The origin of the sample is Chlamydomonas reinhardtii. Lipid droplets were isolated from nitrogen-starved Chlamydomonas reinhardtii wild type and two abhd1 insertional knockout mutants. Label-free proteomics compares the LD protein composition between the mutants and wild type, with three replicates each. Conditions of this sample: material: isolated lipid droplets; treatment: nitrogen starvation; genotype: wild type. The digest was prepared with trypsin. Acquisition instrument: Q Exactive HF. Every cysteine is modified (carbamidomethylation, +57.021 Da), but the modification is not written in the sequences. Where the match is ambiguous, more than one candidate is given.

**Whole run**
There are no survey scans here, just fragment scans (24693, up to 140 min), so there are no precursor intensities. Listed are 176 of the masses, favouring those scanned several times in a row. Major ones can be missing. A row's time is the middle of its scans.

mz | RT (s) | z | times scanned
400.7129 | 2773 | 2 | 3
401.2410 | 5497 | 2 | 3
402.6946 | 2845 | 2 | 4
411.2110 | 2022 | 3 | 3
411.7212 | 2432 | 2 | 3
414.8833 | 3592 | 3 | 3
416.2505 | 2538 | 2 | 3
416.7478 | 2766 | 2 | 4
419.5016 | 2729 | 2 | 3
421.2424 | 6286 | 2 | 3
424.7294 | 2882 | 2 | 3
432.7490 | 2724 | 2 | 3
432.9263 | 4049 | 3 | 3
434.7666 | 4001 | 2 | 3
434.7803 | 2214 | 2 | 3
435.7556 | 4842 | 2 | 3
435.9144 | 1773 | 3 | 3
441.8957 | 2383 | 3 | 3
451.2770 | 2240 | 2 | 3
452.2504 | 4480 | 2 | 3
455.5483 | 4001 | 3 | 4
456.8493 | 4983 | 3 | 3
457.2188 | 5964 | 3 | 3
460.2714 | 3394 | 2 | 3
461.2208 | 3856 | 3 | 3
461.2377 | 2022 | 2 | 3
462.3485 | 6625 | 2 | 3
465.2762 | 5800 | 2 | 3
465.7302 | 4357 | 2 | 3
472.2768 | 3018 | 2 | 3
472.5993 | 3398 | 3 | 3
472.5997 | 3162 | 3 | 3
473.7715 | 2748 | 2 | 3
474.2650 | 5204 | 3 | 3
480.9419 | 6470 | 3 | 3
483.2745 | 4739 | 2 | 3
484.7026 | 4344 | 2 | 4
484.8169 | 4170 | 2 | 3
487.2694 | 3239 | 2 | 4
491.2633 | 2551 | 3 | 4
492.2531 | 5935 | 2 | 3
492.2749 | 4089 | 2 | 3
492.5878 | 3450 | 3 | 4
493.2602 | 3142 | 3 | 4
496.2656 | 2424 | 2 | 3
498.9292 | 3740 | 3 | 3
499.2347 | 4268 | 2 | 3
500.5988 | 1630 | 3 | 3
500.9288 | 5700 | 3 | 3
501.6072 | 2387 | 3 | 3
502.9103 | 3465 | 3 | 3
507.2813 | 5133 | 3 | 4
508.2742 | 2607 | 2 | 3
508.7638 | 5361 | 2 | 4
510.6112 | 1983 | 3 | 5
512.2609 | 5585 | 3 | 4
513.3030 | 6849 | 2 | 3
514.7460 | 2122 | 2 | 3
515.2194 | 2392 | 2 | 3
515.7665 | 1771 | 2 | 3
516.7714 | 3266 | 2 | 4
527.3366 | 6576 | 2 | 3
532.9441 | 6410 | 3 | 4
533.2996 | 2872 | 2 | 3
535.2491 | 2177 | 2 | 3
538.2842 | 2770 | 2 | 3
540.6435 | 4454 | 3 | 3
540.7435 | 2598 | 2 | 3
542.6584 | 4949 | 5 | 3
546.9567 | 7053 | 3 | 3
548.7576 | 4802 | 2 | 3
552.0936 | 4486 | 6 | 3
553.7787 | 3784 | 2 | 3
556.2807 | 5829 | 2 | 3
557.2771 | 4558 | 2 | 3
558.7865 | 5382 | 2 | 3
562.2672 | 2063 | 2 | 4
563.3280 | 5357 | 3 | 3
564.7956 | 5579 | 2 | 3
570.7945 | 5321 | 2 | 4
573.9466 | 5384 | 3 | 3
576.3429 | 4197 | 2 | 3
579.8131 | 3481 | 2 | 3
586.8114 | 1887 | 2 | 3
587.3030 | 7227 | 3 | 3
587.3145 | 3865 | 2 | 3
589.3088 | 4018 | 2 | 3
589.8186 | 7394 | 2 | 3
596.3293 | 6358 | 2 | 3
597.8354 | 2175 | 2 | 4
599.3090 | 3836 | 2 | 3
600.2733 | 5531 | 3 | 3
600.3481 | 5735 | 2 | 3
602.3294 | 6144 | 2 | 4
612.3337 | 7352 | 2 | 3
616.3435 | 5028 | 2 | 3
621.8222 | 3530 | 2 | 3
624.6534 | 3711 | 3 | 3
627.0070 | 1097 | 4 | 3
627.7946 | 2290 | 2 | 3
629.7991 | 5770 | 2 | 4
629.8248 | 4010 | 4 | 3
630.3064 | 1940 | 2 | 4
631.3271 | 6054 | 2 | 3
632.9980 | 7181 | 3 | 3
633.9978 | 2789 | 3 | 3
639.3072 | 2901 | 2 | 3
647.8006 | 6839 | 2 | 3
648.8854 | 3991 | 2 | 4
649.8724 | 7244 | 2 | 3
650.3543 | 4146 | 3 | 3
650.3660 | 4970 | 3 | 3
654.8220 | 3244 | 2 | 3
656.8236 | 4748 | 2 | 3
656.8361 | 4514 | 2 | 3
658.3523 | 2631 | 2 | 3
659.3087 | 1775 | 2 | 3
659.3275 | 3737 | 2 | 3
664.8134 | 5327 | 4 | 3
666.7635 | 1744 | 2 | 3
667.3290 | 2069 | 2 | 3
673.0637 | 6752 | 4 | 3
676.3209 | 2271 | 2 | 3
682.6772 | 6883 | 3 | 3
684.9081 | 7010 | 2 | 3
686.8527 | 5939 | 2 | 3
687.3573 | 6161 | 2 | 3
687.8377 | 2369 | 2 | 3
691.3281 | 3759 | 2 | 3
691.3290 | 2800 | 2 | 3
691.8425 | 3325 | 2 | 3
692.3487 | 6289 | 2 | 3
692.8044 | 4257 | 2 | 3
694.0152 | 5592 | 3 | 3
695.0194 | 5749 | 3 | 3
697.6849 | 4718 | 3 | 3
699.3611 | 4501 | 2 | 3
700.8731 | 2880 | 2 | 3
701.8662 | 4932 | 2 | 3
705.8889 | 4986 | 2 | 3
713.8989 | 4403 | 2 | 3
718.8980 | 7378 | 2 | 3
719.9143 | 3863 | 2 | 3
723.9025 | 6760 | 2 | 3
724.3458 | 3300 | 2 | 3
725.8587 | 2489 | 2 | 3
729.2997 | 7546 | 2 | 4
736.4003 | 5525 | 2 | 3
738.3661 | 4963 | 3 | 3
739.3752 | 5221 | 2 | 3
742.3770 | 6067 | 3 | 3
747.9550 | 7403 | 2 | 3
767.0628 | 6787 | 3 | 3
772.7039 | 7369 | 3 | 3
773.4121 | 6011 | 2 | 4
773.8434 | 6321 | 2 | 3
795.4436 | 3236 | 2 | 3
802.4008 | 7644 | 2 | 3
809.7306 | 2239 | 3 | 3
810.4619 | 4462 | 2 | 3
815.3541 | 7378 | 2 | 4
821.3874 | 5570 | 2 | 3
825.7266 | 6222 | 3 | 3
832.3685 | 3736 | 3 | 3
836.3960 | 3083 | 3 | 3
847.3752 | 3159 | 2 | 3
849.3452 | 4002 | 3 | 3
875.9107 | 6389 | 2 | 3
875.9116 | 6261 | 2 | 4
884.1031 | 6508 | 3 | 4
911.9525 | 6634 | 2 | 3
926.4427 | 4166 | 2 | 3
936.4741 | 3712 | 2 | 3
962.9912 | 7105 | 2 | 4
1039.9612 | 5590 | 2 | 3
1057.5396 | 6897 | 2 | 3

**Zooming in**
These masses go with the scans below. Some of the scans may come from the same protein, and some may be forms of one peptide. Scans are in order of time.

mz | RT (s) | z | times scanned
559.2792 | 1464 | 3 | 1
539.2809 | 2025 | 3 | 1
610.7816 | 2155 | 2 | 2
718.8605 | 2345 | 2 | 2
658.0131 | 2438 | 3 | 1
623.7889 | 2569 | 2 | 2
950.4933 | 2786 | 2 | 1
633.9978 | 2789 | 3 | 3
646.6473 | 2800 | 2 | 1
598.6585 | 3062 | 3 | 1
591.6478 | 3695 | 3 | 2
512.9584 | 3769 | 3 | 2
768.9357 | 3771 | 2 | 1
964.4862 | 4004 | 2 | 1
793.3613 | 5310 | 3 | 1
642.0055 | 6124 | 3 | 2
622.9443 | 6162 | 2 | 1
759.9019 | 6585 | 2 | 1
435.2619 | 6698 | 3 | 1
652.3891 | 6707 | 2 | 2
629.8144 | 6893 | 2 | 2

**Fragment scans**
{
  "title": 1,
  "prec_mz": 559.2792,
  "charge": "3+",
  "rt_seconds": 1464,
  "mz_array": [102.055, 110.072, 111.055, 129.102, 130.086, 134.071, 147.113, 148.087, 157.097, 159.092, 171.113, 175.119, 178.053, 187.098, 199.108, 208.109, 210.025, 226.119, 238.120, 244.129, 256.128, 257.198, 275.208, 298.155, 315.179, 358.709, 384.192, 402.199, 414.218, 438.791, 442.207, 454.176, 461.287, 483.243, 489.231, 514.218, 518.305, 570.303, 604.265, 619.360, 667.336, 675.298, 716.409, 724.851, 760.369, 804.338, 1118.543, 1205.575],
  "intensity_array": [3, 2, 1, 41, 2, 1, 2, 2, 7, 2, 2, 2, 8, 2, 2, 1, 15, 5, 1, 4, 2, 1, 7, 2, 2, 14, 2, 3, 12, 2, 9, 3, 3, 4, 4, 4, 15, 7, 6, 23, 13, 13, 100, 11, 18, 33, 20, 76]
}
Candidates:
  GVADKSGSEEPTGWKK	99%
Protein: Glycerol-3-phosphate acyltransferase (CHLRE_06g273250v5, H9CTH0)
Peak annotations: 102.055 (immonium E), 129.102 (a2), 130.086 (y1-NH3), 147.113 (y1), 157.097 (b2), 159.092 (immonium W), 171.113 (VA internal), 199.108 (PT internal), 238.120 (PTG-H2O internal), 244.129 (DK internal), 256.128 (PTG internal), 257.198 (y2-H2O), 275.208 (y2), 315.179 (WK internal), 358.709 (y6²⁺), 402.199 (ADKS internal), 414.218 (y7-H2O²⁺), 442.207 (PTGW internal), 461.287 (y3), 518.305 (y4), 570.303 (PTGWK internal), 619.360 (y5), 667.336 (y12²⁺), 716.409 (y6), 724.851 (y13²⁺), 760.369 (y14²⁺), 1118.543 (y10), 1205.575 (y11)

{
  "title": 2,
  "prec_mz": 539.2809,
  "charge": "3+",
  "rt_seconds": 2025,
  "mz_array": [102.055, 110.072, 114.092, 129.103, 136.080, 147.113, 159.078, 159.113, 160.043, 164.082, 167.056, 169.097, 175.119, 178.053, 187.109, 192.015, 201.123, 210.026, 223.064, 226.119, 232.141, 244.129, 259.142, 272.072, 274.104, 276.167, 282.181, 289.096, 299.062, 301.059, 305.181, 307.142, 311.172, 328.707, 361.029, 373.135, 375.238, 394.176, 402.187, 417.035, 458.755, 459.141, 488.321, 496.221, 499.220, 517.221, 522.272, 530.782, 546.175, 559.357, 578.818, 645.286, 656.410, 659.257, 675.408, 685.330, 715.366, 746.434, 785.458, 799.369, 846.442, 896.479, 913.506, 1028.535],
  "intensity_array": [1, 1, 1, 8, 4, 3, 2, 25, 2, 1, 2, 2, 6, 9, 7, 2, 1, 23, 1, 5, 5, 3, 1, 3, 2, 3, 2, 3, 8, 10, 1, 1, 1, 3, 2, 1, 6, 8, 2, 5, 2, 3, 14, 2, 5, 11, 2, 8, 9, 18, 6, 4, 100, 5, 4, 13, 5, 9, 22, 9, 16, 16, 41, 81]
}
Candidates:
  SVSADKDQEPALVTR	99%
Protein: Glycerol-3-phosphate acyltransferase (CHLRE_06g273250v5, H9CTH0)
Peak annotations: 102.055 (immonium E), 159.078 (SA internal), 159.113 (a2), 169.097 (b2-H2O), 175.119 (y1), 187.109 (b2), 201.123 (VT internal), 244.129 (DK internal), 259.142 (y2-NH3), 274.104 (SAD internal), 276.167 (y2), 282.181 (PAL internal), 328.707 (y6²⁺), 373.135 (DQE internal), 375.238 (y3), 488.321 (y4), 559.357 (y5), 578.818 (y10²⁺), 656.410 (y6), 715.366 (y13²⁺), 785.458 (y7), 896.479 (y8-NH3), 913.506 (y8), 1028.535 (y9)

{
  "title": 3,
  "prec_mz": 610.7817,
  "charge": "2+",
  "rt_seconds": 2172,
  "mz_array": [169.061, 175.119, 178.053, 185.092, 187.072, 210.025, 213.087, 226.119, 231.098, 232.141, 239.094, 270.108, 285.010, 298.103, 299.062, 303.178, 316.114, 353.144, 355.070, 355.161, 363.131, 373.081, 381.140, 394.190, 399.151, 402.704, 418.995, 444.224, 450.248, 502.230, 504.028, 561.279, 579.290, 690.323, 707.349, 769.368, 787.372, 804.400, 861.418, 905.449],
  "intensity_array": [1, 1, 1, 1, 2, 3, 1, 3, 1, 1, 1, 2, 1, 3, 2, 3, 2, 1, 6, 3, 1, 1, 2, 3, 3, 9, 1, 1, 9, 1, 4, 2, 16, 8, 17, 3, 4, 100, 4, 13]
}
Candidates:
  EGETPQEFAGR	99%
Protein: Glycerol-3-phosphate acyltransferase (CHLRE_06g273250v5, H9CTH0)
Peak annotations: 169.061 (b2-H2O), 175.119 (y1), 187.072 (b2), 213.087 (ET-H2O internal), 226.119 (PQ internal), 231.098 (ET internal), 232.141 (y2), 298.103 (b3-H2O), 303.178 (y3), 316.114 (b3), 355.161 (PQE internal), 394.190 (y7-NH3²⁺), 399.151 (b4-H2O), 402.704 (y7²⁺), 444.224 (y8-H2O²⁺), 450.248 (y4), 502.230 (PQEF internal), 561.279 (y5-H2O), 579.290 (y5), 690.323 (y6-NH3), 707.349 (y6), 787.372 (y7-NH3), 804.400 (y7), 905.449 (y8)

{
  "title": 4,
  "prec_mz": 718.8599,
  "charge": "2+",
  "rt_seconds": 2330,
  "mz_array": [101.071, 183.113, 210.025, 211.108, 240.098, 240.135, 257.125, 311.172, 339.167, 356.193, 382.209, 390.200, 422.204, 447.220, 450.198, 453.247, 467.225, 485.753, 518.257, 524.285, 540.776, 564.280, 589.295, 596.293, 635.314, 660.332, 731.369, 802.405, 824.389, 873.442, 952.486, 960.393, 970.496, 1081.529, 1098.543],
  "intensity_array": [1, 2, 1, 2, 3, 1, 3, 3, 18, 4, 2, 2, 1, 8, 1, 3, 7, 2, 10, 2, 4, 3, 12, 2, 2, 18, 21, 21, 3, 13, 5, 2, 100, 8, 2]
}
Candidates:
  (pyro)-QVQQPAAAAAAGGGEK	99%
Protein: Glycerol-3-phosphate acyltransferase (CHLRE_06g273250v5, H9CTH0)
Peak annotations: 101.071 (immonium Q), 183.113 (a2), 211.108 (b2), 240.135 (PAA internal), 257.125 (QQ internal), 311.172 (a3), 339.167 (b3), 356.193 (VQQ internal), 382.209 (PAAAA internal), 390.200 (y4), 447.220 (y5), 450.198 (b4-NH3), 453.247 (VQQP internal), 467.225 (b4), 485.753 (y12²⁺), 518.257 (y6), 540.776 (y13-H2O²⁺), 564.280 (b5), 589.295 (y7), 635.314 (b6), 660.332 (y8), 731.369 (y9), 802.405 (y10), 873.442 (y11), 952.486 (y12-H2O), 970.496 (y12), 1081.529 (y13-NH3)

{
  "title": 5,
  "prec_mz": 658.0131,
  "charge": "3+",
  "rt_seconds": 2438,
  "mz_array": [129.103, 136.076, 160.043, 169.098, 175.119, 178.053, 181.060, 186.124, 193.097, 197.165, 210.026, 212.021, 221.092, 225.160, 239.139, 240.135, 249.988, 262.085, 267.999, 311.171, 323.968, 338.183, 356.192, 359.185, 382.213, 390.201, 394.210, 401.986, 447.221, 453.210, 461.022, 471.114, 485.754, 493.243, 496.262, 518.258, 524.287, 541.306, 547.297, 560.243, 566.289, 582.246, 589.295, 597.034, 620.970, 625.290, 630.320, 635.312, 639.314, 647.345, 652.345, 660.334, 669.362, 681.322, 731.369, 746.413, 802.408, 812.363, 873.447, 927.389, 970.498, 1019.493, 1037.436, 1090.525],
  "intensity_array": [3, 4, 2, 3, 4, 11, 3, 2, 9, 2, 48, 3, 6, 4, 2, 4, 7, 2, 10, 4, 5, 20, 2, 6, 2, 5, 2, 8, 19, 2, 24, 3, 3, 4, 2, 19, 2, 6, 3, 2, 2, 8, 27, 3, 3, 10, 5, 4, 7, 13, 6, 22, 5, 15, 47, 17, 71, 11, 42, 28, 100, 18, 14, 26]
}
Relative to scan 4, the neutral mass is about 535.31 Da heavier. Recurring here: scan 4's y6, y7, y8, y9, y10, y11, y12 and y12²⁺. Moved by the same mass: that scan's b2 to 746.413 (b7 here).
Candidates:
  GYLGKQVQQPAAAAAAGGGEK	99%
Protein: Glycerol-3-phosphate acyltransferase (CHLRE_06g273250v5, H9CTH0)
Peak annotations: 129.103 (y1-H2O), 136.076 (immonium Y), 169.098 (PA internal), 186.124 (GK internal), 193.097 (a2), 221.092 (b2), 240.135 (PAA internal), 311.171 (PAAA internal), 356.192 (QVQ internal), 390.201 (y4), 447.221 (y5), 485.754 (y12²⁺), 518.258 (y6), 589.295 (y7), 630.320 (b6-NH3), 647.345 (b6), 652.345 (p-NH3³⁺), 660.334 (y8), 731.369 (y9), 746.413 (b7), 802.408 (y10), 873.447 (y11), 970.498 (y12)
Likely co-fragmented peptide: NM(ox)QDMVEDYR (2+), giving 175.119 (y1), 262.085 (b2), 338.183 (y2), 453.210 (y3), 681.322 (y5), 812.363 (y6), 927.389 (y7)

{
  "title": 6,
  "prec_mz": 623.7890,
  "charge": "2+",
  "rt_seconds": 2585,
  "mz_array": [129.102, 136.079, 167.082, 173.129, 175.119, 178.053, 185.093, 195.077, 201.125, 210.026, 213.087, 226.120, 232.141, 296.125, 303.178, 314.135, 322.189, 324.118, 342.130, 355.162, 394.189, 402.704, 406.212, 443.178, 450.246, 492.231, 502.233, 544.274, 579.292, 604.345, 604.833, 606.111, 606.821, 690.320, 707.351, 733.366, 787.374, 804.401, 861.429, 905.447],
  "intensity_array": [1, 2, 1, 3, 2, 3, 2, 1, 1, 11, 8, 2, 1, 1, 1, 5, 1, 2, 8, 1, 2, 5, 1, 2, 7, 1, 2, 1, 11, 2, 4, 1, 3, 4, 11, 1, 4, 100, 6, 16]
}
Against scan 3, this peptide measures about 26.01 Da heavier. Shared peaks include that scan's y2, y3, y4, y5, y6, y7, y7²⁺ and y8. Moved by the same mass: that scan's b2 to 213.087, b3 to 342.130.
Candidates:
  (+26)-EGETPQEFAGR	85%
  another sequence or form	15%
Protein: Glycerol-3-phosphate acyltransferase (CHLRE_06g273250v5, H9CTH0)
Peak annotations: 175.119 (y1), 185.093 (a2), 195.077 (b2-H2O), 213.087 (b2), 226.120 (PQ internal), 232.141 (y2), 303.178 (y3), 314.135 (a3), 324.118 (b3-H2O), 342.130 (b3), 355.162 (PQE internal), 394.189 (y7-NH3²⁺), 402.704 (y7²⁺), 443.178 (b4), 450.246 (y4), 502.233 (PQEF internal), 579.292 (y5), 690.320 (y6-NH3), 707.351 (y6), 787.374 (y7-NH3), 804.401 (y7), 905.447 (y8)

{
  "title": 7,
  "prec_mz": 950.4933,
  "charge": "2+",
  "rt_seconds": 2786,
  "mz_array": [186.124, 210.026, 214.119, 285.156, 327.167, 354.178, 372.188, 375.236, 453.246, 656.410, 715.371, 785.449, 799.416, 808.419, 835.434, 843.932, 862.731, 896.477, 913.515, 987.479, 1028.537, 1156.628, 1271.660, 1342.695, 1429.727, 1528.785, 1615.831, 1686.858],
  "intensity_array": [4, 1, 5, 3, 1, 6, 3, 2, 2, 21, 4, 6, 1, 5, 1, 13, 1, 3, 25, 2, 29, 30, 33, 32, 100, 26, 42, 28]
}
Against scan 2, the neutral mass is about 284.15 Da heavier. Shared peaks include scan 2's y3, y6, y7, y8, y9 and y13²⁺.
Candidates:
  NVASVSADKDQEPALVTR	99%
Protein: Glycerol-3-phosphate acyltransferase (CHLRE_06g273250v5, H9CTH0)
Peak annotations: 186.124 (a2), 214.119 (b2), 285.156 (b3), 354.178 (b4-H2O), 372.188 (b4), 375.236 (y3), 453.246 (b5-H2O), 656.410 (y6), 715.371 (y13²⁺), 785.449 (y7), 799.416 (y15-H2O²⁺), 808.419 (y15²⁺), 843.932 (y16²⁺), 896.477 (y8-NH3), 913.515 (y8), 987.479 (b10), 1028.537 (y9), 1156.628 (y10), 1271.660 (y11), 1342.695 (y12), 1429.727 (y13), 1528.785 (y14), 1615.831 (y15), 1686.858 (y16)

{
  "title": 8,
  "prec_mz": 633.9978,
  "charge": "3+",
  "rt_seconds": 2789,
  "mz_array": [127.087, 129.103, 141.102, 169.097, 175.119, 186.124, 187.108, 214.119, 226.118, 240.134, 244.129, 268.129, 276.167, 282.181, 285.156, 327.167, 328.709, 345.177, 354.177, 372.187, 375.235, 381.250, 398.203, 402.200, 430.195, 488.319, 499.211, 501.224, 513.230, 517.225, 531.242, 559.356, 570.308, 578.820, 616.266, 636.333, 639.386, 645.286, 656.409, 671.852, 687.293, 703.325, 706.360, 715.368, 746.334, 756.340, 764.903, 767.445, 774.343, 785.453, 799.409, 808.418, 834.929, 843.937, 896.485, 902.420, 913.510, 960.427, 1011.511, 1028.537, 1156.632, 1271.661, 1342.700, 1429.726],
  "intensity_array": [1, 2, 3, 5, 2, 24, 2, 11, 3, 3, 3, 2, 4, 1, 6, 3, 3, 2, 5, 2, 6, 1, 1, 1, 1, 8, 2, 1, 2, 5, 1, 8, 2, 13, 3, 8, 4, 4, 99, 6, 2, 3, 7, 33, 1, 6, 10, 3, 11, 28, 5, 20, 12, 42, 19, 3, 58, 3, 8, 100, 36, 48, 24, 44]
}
Same neutral mass as scan 7, in a different charge state and at about the same time. Recurring here: that scan's y9, y10, y11, y12, y13, y13²⁺, y15²⁺ and y16²⁺.
Candidates:
  NVASVSADKDQEPALVTR	99%
Protein: Glycerol-3-phosphate acyltransferase (CHLRE_06g273250v5, H9CTH0)
Peak annotations: 141.102 (PA-CO internal), 169.097 (PA internal), 175.119 (y1), 186.124 (a2), 187.108 (SV internal), 214.119 (b2), 244.129 (DK internal), 268.129 (b3-NH3), 276.167 (y2), 282.181 (PAL internal), 285.156 (b3), 328.709 (y6²⁺), 345.177 (ASVS internal), 354.177 (b4-H2O), 372.187 (b4), 375.235 (y3), 381.250 (PALV internal), 402.200 (SADK internal), 430.195 (ADKD internal), 488.319 (y4), 559.356 (y5), 570.308 (y10-NH3²⁺), 578.820 (y10²⁺), 636.333 (y11²⁺), 639.386 (y6-NH3), 656.409 (y6), 671.852 (y12²⁺), 706.360 (y13-H2O²⁺), 715.368 (y13²⁺), 764.903 (y14²⁺), 767.445 (y7-H2O), 785.453 (y7), 799.409 (y15-H2O²⁺), 808.418 (y15²⁺), 834.929 (y16-H2O²⁺), 843.937 (y16²⁺), 896.485 (y8-NH3), 913.510 (y8), 1011.511 (y9-NH3), 1028.537 (y9), 1156.632 (y10), 1271.661 (y11), 1342.700 (y12), 1429.726 (y13)

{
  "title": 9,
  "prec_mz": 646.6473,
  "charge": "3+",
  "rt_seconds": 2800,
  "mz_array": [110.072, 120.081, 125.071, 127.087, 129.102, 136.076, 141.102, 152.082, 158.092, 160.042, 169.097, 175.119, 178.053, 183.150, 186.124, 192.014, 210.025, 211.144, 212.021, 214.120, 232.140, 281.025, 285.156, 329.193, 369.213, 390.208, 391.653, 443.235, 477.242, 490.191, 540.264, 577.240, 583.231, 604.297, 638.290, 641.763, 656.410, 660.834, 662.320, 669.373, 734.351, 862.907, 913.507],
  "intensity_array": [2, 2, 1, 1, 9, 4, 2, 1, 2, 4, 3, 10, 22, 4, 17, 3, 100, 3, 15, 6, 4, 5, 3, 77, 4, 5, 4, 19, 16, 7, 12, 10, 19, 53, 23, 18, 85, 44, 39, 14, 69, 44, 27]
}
Candidates:
  NVASVSADKDQEPALVTR + a calcium ion in place of two protons (+37.947 Da) (site open)	40%
  another sequence or form	60%
Protein: Glycerol-3-phosphate acyltransferase (CHLRE_06g273250v5, H9CTH0), if the peptide is right
Peak annotations: 158.092 (y1-NH3), 175.119 (y1), 186.124 (a2), 214.120 (b2), 285.156 (b3), 577.240 (b11²⁺), 641.763 (b12²⁺), 656.410 (y6), 734.351 (y13²⁺), 862.907 (y16²⁺), 913.507 (y8)

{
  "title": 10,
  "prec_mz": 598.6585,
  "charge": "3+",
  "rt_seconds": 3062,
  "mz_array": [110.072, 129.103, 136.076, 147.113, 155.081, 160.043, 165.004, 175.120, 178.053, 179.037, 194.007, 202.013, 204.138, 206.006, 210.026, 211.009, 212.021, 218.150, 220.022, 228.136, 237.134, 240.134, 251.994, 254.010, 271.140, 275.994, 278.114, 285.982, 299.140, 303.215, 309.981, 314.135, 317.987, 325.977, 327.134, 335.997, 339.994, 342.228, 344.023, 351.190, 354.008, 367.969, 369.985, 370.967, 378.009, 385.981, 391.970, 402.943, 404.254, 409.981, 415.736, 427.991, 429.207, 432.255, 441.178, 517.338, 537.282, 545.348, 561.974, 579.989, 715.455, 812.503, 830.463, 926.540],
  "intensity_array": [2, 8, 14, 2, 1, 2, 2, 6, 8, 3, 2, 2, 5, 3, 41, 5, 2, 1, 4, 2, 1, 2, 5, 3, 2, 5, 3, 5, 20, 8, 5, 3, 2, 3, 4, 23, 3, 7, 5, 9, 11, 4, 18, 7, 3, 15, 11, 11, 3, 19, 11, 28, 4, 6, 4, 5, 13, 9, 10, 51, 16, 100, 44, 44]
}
Candidates:
  YYNLGEKNPGLIEKR	99%
Protein: Glycerol-3-phosphate acyltransferase (CHLRE_06g273250v5, H9CTH0)
Peak annotations: 136.076 (immonium Y), 175.120 (y1), 299.140 (a2), 303.215 (y2), 327.134 (b2), 429.207 (GEKN internal), 432.255 (y3), 441.178 (b3), 545.348 (y4), 715.455 (y6), 812.503 (y7), 926.540 (y8)

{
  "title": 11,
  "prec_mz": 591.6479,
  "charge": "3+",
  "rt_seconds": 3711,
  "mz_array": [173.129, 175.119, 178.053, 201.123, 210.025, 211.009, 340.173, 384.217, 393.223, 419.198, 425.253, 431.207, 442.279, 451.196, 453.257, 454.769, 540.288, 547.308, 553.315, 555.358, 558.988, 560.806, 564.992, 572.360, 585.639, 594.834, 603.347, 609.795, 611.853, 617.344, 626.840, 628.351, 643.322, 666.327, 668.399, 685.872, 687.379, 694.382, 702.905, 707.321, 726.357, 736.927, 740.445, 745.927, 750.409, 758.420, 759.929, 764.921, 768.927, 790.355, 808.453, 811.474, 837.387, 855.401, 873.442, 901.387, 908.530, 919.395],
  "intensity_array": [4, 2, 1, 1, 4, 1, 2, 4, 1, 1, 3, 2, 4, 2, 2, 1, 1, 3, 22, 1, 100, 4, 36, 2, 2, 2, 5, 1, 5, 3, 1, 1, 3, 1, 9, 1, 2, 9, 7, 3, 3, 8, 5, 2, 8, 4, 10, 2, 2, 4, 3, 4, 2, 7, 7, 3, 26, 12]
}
Candidates:
  RNS(ph)LSARPAANLPGLR	98%
Protein: Glycerol-3-phosphate acyltransferase (CHLRE_06g273250v5, H9CTH0)
Peak annotations: 173.129 (LS-CO internal), 175.119 (y1), 201.123 (LS internal), 340.173 (b3-H3PO4), 384.217 (b7-H3PO4²⁺), 425.253 (y4-NH3), 442.279 (y4), 453.257 (b4-H3PO4), 454.769 (y9²⁺), 540.288 (b5-H3PO4), 555.358 (y5), 558.988 (p-H3PO4³⁺), 560.806 (b11-H3PO4²⁺), 585.639 (p-H2O³⁺), 603.347 (y12-NH3²⁺), 609.795 (b11²⁺), 611.853 (y12²⁺), 617.344 (b12-H3PO4²⁺), 666.327 (b12²⁺), 668.399 (y13²⁺), 694.382 (b14-H3PO4²⁺), 702.905 (y14-H3PO4²⁺), 740.445 (y7), 759.929 (y15-H3PO4²⁺), 811.474 (y8), 908.530 (y9)

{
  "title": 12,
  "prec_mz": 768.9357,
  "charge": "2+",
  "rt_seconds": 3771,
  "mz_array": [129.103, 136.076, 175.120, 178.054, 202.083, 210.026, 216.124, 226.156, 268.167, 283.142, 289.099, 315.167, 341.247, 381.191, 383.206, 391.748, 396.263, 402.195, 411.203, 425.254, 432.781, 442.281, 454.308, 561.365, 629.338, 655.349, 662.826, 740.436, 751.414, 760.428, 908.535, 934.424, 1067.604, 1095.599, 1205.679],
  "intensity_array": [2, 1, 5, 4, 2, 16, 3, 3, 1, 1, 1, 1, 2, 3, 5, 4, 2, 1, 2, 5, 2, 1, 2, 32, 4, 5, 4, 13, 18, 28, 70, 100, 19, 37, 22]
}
Compared with scan 11, the neutral mass is about 236.07 Da lighter. The peaks in common include scan 11's y1, y4, y7 and y9.
Candidates:
  NSLSARPAANLPGLR	99%
Protein: Glycerol-3-phosphate acyltransferase (CHLRE_06g273250v5, H9CTH0)
Peak annotations: 175.120 (y1), 202.083 (b2), 268.167 (LPG internal), 315.167 (b3), 402.195 (b4), 425.254 (y4-NH3), 442.281 (y4), 629.338 (b6), 740.436 (y7), 760.428 (p-NH3²⁺), 908.535 (y9), 1067.604 (a11), 1095.599 (b11), 1205.679 (y12-NH3)

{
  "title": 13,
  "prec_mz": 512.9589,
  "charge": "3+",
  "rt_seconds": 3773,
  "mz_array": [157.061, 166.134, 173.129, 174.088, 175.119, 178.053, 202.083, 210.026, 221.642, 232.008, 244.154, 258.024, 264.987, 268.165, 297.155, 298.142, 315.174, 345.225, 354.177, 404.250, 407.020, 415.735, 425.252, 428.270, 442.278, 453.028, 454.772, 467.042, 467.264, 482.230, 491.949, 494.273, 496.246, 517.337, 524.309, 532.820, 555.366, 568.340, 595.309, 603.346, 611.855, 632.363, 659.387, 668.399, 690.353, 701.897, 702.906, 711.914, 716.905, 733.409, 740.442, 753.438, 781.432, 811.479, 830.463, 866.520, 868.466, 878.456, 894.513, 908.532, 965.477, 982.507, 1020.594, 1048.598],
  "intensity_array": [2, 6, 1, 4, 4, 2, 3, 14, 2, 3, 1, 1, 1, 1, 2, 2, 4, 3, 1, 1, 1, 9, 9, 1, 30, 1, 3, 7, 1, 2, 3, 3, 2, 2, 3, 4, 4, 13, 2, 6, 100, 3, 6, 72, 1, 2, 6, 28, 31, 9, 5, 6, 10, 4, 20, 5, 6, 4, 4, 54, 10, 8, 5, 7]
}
Same neutral mass as scan 12, at another charge and at about the same time. The peaks in common include that scan's b2, y1, y4, y7 and y9.
Candidates:
  NSLSARPAANLPGLR	99%
Protein: Glycerol-3-phosphate acyltransferase (CHLRE_06g273250v5, H9CTH0)
Peak annotations: 174.088 (a2), 175.119 (y1), 202.083 (b2), 221.642 (y4²⁺), 268.165 (LPG internal), 297.155 (b3-H2O), 298.142 (b3-NH3), 315.174 (b6²⁺), 345.225 (y3), 354.177 (PAAN internal), 425.252 (y4-NH3), 442.278 (y4), 454.772 (y9²⁺), 467.264 (PAANL internal), 524.309 (y10-NH3²⁺), 532.820 (y10²⁺), 555.366 (y5), 568.340 (y11²⁺), 603.346 (y12-NH3²⁺), 611.855 (y12²⁺), 659.387 (y13-H2O²⁺), 668.399 (y13²⁺), 702.906 (y14-H2O²⁺), 711.914 (y14²⁺), 740.442 (y7), 811.479 (y8), 868.466 (b9), 908.532 (y9), 965.477 (b10-NH3), 982.507 (b10)

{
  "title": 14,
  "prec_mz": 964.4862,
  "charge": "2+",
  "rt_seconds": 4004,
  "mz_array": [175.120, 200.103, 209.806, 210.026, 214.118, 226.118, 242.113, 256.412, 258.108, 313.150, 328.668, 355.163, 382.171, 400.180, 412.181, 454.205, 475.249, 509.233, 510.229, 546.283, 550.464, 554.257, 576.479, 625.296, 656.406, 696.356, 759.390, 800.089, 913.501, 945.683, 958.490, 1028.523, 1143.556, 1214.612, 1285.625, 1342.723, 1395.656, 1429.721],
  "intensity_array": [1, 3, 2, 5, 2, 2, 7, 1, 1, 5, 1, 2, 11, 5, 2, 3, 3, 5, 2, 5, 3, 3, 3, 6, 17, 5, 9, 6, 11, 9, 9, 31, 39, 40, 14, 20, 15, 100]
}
Candidates:
  (fo)-NVASVSADKDQEPALVTR	40%
  AQETAAAAAGQAQAAAADAAAK	20%
  another sequence or form	40%
Protein: Glycerol-3-phosphate acyltransferase (CHLRE_06g273250v5, H9CTH0), if the peptide is right
Peak annotations, assuming the first: 175.120 (y1), 214.118 (a2), 242.113 (b2), 258.108 (QE internal), 313.150 (b3), 382.171 (b4-H2O), 400.180 (b4), 656.406 (y6), 913.501 (y8), 1028.523 (y9), 1429.721 (y13)

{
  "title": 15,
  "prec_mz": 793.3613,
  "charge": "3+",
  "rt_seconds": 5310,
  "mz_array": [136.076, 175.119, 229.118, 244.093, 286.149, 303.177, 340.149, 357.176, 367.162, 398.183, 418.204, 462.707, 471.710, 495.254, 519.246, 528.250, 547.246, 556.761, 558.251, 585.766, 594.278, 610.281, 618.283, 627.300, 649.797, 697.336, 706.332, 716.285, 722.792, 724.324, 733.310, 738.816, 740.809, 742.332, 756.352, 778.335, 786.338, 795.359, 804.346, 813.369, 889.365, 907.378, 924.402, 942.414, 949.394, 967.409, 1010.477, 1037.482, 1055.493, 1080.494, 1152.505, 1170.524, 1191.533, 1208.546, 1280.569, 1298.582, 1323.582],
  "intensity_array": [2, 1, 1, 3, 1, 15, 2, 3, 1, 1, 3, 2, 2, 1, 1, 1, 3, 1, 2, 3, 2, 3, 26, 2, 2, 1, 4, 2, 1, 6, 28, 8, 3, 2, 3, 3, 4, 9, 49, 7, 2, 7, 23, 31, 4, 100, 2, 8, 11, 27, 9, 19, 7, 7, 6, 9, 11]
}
Candidates:
  EGPTKDNAEIDQLYADAEDQR	99%
Protein: Glycerol-3-phosphate acyltransferase (CHLRE_06g273250v5, H9CTH0)
Peak annotations: 136.076 (immonium Y), 175.119 (y1), 229.118 (ID internal), 244.093 (DQ internal), 286.149 (y2-NH3), 303.177 (y2), 357.176 (IDQ internal), 367.162 (y6²⁺), 398.183 (b8-H2O²⁺), 418.204 (y3), 462.707 (b9-H2O²⁺), 471.710 (b9²⁺), 495.254 (b5-H2O), 519.246 (b10-H2O²⁺), 528.250 (b10²⁺), 547.246 (y4), 585.766 (b11²⁺), 610.281 (b6-H2O), 618.283 (y5), 649.797 (b12²⁺), 697.336 (b13-H2O²⁺), 706.332 (b13²⁺), 716.285 (y6-NH3), 724.324 (b7-H2O), 733.310 (y6), 742.332 (b7), 786.338 (y7-H2O), 795.359 (b8-H2O), 804.346 (y7), 813.369 (b8), 924.402 (b9-H2O), 942.414 (b9), 949.394 (y8-H2O), 967.409 (y8), 1037.482 (b10-H2O), 1055.493 (b10), 1080.494 (y9), 1152.505 (b11-H2O), 1170.524 (b11), 1191.533 (y10-NH3), 1208.546 (y10), 1280.569 (b12-H2O), 1298.582 (b12), 1323.582 (y11)

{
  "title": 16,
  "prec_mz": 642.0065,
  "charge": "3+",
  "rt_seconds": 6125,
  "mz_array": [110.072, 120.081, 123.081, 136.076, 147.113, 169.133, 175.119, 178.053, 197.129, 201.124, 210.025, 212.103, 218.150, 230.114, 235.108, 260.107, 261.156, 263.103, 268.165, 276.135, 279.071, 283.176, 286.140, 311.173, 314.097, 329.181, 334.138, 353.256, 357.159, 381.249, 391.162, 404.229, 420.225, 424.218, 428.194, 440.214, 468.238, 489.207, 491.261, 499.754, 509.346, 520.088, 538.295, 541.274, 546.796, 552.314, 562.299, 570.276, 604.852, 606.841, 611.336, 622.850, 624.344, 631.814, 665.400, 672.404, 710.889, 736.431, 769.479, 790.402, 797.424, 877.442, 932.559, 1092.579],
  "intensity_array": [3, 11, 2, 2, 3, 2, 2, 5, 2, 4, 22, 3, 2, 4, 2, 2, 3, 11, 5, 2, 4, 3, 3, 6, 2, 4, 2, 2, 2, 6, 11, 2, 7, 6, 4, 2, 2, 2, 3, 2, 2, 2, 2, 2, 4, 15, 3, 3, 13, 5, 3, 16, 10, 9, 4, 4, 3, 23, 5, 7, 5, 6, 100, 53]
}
Candidates:
  GAFDIGATVCPVAIKYNK	99%
Protein: Glycerol-3-phosphate acyltransferase (CHLRE_06g273250v5, H9CTH0)
Peak annotations: 120.081 (immonium F), 136.076 (immonium Y), 147.113 (y1), 169.133 (PV-CO internal), 197.129 (PV internal), 201.124 (TV internal), 212.103 (GAT-H2O internal), 230.114 (GAT internal), 235.108 (FD-CO internal), 260.107 (VC internal), 261.156 (y2), 263.103 (FD internal), 268.165 (PVA internal), 276.135 (b3), 286.140 (DIG internal), 329.181 (GATV internal), 334.138 (AFD internal), 357.159 (VCP internal), 381.249 (PVAI internal), 391.162 (b4), 424.218 (y3), 428.194 (CPVA internal), 509.346 (PVAIK internal), 546.796 (y9²⁺), 552.314 (y4), 665.400 (y5), 672.404 (PVAIKY internal), 710.889 (y13²⁺), 736.431 (y6), 932.559 (y8), 1092.579 (y9)

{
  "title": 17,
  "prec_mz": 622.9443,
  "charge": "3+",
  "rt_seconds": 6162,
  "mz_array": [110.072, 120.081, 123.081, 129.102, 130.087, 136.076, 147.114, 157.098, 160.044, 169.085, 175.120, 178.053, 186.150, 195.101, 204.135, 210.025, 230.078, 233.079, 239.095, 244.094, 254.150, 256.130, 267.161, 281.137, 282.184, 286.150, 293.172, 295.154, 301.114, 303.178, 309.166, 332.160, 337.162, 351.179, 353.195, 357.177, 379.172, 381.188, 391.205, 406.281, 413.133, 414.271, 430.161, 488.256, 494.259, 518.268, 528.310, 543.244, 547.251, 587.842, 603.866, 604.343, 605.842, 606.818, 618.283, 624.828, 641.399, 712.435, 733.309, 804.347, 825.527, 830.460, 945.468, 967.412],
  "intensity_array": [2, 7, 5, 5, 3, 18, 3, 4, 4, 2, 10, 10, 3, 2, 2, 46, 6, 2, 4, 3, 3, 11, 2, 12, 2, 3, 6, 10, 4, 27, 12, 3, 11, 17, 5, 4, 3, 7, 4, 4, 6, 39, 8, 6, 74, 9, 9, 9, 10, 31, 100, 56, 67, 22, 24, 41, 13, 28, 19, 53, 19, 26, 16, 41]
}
Candidates:
  DNAEIDQLYADAEDQR selected as M+1	99%
Protein: Glycerol-3-phosphate acyltransferase (CHLRE_06g273250v5, H9CTH0)
Peak annotations: 136.076 (immonium Y), 175.120 (y1), 230.078 (b2), 286.150 (y2-NH3), 301.114 (b3), 303.178 (y2), 357.177 (IDQ internal), 413.133 (b4-NH3), 430.161 (b4), 543.244 (b5), 547.251 (y4), 618.283 (y5), 733.309 (y6), 804.347 (y7), 967.412 (y8)

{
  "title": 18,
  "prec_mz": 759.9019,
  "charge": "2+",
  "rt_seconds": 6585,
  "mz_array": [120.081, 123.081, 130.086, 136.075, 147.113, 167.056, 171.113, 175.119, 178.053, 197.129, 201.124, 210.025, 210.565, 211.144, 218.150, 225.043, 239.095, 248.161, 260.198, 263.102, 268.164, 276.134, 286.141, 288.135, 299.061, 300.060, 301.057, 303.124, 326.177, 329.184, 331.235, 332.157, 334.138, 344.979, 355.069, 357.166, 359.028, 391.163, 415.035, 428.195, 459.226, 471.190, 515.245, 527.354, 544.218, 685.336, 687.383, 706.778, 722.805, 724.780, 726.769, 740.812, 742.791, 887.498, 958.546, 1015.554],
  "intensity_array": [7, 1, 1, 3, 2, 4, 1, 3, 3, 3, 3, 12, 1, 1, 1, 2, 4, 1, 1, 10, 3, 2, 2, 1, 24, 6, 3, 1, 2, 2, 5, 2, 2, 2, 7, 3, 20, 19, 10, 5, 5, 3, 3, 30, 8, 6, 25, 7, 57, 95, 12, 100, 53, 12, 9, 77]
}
Relative to scan 16, the neutral mass is about 405.21 Da lighter. Shared peaks include that scan's b3, b4 and y1. Moved by the same mass: scan 16's y5 to 260.198 (y2 here), y8 to 527.354 (y5 here), y9 to 687.383 (y6 here).
Candidates:
  GAFDIGATVCPVAIK	99%
Protein: Glycerol-3-phosphate acyltransferase (CHLRE_06g273250v5, H9CTH0)
Peak annotations: 120.081 (immonium F), 130.086 (y1-NH3), 147.113 (y1), 260.198 (y2), 268.164 (PVA internal), 276.134 (b3), 286.141 (DIG internal), 329.184 (GATV internal), 331.235 (y3), 334.138 (AFD internal), 391.163 (b4), 428.195 (CPVA internal), 527.354 (y5), 687.383 (y6), 887.498 (y8), 958.546 (y9), 1015.554 (y10)

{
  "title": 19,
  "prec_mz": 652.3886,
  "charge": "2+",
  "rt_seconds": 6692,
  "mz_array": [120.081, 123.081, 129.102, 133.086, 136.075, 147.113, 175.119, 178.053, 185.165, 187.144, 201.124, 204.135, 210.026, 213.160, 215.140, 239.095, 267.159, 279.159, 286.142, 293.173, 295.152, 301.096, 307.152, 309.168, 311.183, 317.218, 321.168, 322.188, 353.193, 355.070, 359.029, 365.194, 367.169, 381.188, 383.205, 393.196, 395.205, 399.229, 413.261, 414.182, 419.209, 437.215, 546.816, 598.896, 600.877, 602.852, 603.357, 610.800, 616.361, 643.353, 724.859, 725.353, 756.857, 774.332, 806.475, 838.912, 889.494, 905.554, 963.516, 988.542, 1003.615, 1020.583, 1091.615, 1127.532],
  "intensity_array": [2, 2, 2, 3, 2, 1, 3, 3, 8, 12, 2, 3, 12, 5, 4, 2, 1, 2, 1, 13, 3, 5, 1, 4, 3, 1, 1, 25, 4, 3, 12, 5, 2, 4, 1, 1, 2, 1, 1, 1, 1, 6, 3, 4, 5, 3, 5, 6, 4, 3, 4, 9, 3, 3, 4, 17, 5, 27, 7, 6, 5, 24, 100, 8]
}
Candidates:
  VLADVLRGYLGK	99%
Protein: Glycerol-3-phosphate acyltransferase (CHLRE_06g273250v5, H9CTH0)
Peak annotations: 129.102 (y1-H2O), 136.075 (immonium Y), 147.113 (y1), 185.165 (a2), 204.135 (y2), 213.160 (b2), 286.142 (ADV internal), 317.218 (y3), 399.229 (b4), 602.852 (y11²⁺), 806.475 (y7), 905.554 (y8), 1020.583 (y9), 1091.615 (y10)

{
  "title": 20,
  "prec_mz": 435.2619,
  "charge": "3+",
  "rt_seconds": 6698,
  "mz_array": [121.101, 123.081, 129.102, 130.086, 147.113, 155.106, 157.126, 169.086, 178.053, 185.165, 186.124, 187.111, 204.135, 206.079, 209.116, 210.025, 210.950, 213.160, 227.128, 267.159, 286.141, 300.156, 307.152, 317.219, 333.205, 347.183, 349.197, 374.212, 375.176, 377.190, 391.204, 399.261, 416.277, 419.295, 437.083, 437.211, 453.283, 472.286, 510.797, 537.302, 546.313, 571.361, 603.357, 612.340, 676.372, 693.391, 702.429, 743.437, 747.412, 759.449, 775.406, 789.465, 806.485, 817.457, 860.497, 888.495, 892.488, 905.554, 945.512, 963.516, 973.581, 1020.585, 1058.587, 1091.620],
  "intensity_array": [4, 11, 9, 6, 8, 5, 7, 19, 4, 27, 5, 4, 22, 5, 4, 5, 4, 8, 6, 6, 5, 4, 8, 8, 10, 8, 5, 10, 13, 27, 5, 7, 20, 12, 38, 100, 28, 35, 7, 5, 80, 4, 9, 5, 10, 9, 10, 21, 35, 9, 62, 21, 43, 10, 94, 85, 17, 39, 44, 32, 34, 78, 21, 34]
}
The same neutral mass as scan 19, at another charge and at about the same time. Recurring here: scan 19's b2, y1, y2, y3, y7, y8, y9 and y10.
Candidates:
  VLADVLRGYLGK	99%
Protein: Glycerol-3-phosphate acyltransferase (CHLRE_06g273250v5, H9CTH0)
Peak annotations: 129.102 (y1-H2O), 130.086 (y1-NH3), 147.113 (y1), 185.165 (a2), 186.124 (y2-H2O), 187.111 (y2-NH3), 204.135 (y2), 213.160 (b2), 286.141 (ADV internal), 300.156 (LAD internal), 317.219 (y3), 377.190 (RGY internal), 453.283 (y8²⁺), 510.797 (y9²⁺), 537.302 (y5), 546.313 (y10²⁺), 676.372 (y6-NH3), 789.465 (y7-NH3), 806.485 (y7), 905.554 (y8), 1020.585 (y9), 1091.620 (y10)

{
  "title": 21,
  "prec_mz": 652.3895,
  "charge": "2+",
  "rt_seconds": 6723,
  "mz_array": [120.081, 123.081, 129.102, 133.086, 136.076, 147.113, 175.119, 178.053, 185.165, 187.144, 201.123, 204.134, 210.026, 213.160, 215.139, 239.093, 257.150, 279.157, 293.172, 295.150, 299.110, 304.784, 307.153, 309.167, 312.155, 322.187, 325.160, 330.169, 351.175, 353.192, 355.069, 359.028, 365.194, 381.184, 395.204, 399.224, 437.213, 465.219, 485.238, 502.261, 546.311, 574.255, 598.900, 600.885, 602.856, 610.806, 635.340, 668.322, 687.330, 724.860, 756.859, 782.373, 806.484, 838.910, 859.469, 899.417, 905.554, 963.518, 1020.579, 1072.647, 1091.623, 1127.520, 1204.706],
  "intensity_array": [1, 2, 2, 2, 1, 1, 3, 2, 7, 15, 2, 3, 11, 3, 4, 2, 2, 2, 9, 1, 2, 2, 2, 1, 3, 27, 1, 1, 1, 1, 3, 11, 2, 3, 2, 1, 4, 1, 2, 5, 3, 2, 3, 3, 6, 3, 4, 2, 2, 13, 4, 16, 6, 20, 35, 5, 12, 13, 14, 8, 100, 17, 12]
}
The same neutral mass as scan 20, at another charge and at about the same time. Shared peaks include that scan's b2, y1, y2, y7, y8, y9, y10 and y10²⁺.
Candidates:
  VLADVLRGYLGK	99%
Protein: Glycerol-3-phosphate acyltransferase (CHLRE_06g273250v5, H9CTH0)
Peak annotations: 129.102 (y1-H2O), 136.076 (immonium Y), 147.113 (y1), 185.165 (a2), 204.134 (y2), 213.160 (b2), 399.224 (b4), 546.311 (y10²⁺), 602.856 (y11²⁺), 806.484 (y7), 905.554 (y8), 1020.579 (y9), 1091.623 (y10), 1204.706 (y11)

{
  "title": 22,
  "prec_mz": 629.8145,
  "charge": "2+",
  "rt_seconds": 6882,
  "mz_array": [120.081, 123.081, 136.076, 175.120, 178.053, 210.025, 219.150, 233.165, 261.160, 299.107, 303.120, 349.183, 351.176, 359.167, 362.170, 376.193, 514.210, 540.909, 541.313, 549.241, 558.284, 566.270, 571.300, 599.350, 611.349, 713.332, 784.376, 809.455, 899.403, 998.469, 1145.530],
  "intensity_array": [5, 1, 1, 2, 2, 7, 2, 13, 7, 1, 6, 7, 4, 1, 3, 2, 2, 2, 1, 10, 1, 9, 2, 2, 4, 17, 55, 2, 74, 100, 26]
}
Candidates:
  IFVDAFW(kyn)NSR	90%
Protein: Glycerol-3-phosphate acyltransferase (CHLRE_06g273250v5, H9CTH0)
Peak annotations: 120.081 (immonium F), 175.120 (y1), 233.165 (a2), 261.160 (b2), 359.167 (y3-NH3), 362.170 (FVD internal), 376.193 (y3), 549.241 (y4-NH3), 566.270 (y4), 713.332 (y5), 784.376 (y6), 899.403 (y7), 998.469 (y8), 1145.530 (y9)

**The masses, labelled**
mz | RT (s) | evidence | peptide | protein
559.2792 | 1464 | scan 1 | GVADKSGSEEPTGWKK | Glycerol-3-phosphate acyltransferase (H9CTH0)
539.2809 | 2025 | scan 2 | SVSADKDQEPALVTR | Glycerol-3-phosphate acyltransferase (H9CTH0)
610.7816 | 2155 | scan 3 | EGETPQEFAGR | Glycerol-3-phosphate acyltransferase (H9CTH0)
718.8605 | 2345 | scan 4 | (pyro)-QVQQPAAAAAAGGGEK | Glycerol-3-phosphate acyltransferase (H9CTH0)
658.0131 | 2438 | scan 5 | GYLGKQVQQPAAAAAAGGGEK | Glycerol-3-phosphate acyltransferase (H9CTH0)
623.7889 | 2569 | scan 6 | (+26)-EGETPQEFAGR | Glycerol-3-phosphate acyltransferase (H9CTH0)
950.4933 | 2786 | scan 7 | NVASVSADKDQEPALVTR | Glycerol-3-phosphate acyltransferase (H9CTH0)
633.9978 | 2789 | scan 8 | NVASVSADKDQEPALVTR | Glycerol-3-phosphate acyltransferase (H9CTH0)
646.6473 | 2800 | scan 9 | NVASVSADKDQEPALVTR + a calcium ion in place of two protons (+37.947 Da) (site open) (only a guess) | Glycerol-3-phosphate acyltransferase (H9CTH0), if the peptide is right
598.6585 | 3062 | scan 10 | YYNLGEKNPGLIEKR | Glycerol-3-phosphate acyltransferase (H9CTH0)
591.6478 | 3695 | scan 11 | RNS(ph)LSARPAANLPGLR | Glycerol-3-phosphate acyltransferase (H9CTH0)
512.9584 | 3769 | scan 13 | NSLSARPAANLPGLR | Glycerol-3-phosphate acyltransferase (H9CTH0)
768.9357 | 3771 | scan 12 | NSLSARPAANLPGLR | Glycerol-3-phosphate acyltransferase (H9CTH0)
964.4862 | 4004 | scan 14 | (fo)-NVASVSADKDQEPALVTR (only a guess) | Glycerol-3-phosphate acyltransferase (H9CTH0), if the peptide is right
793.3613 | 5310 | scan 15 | EGPTKDNAEIDQLYADAEDQR | Glycerol-3-phosphate acyltransferase (H9CTH0)
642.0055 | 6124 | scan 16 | GAFDIGATVCPVAIKYNK | Glycerol-3-phosphate acyltransferase (H9CTH0)
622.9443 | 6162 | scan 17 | DNAEIDQLYADAEDQR selected as M+1 | Glycerol-3-phosphate acyltransferase (H9CTH0)
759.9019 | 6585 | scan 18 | GAFDIGATVCPVAIK | Glycerol-3-phosphate acyltransferase (H9CTH0)
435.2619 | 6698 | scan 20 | VLADVLRGYLGK | Glycerol-3-phosphate acyltransferase (H9CTH0)
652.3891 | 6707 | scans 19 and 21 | VLADVLRGYLGK | Glycerol-3-phosphate acyltransferase (H9CTH0)
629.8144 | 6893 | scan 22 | IFVDAFW(kyn)NSR | Glycerol-3-phosphate acyltransferase (H9CTH0)

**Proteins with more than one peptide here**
- Scans 1, 2, 3, 4, 5, 6, 7, 8, 10, 11, 12, 13, 15, 16, 17, 18, 19, 20, 21 and 22: 15 peptides of Glycerol-3-phosphate acyltransferase (CHLRE_06g273250v5, H9CTH0). These scans cover residues 14-68, 293-320, 351-361, 383-397, 400-427 and 431-446 of its 456 residues. Scans 9 and 14 may belong here too.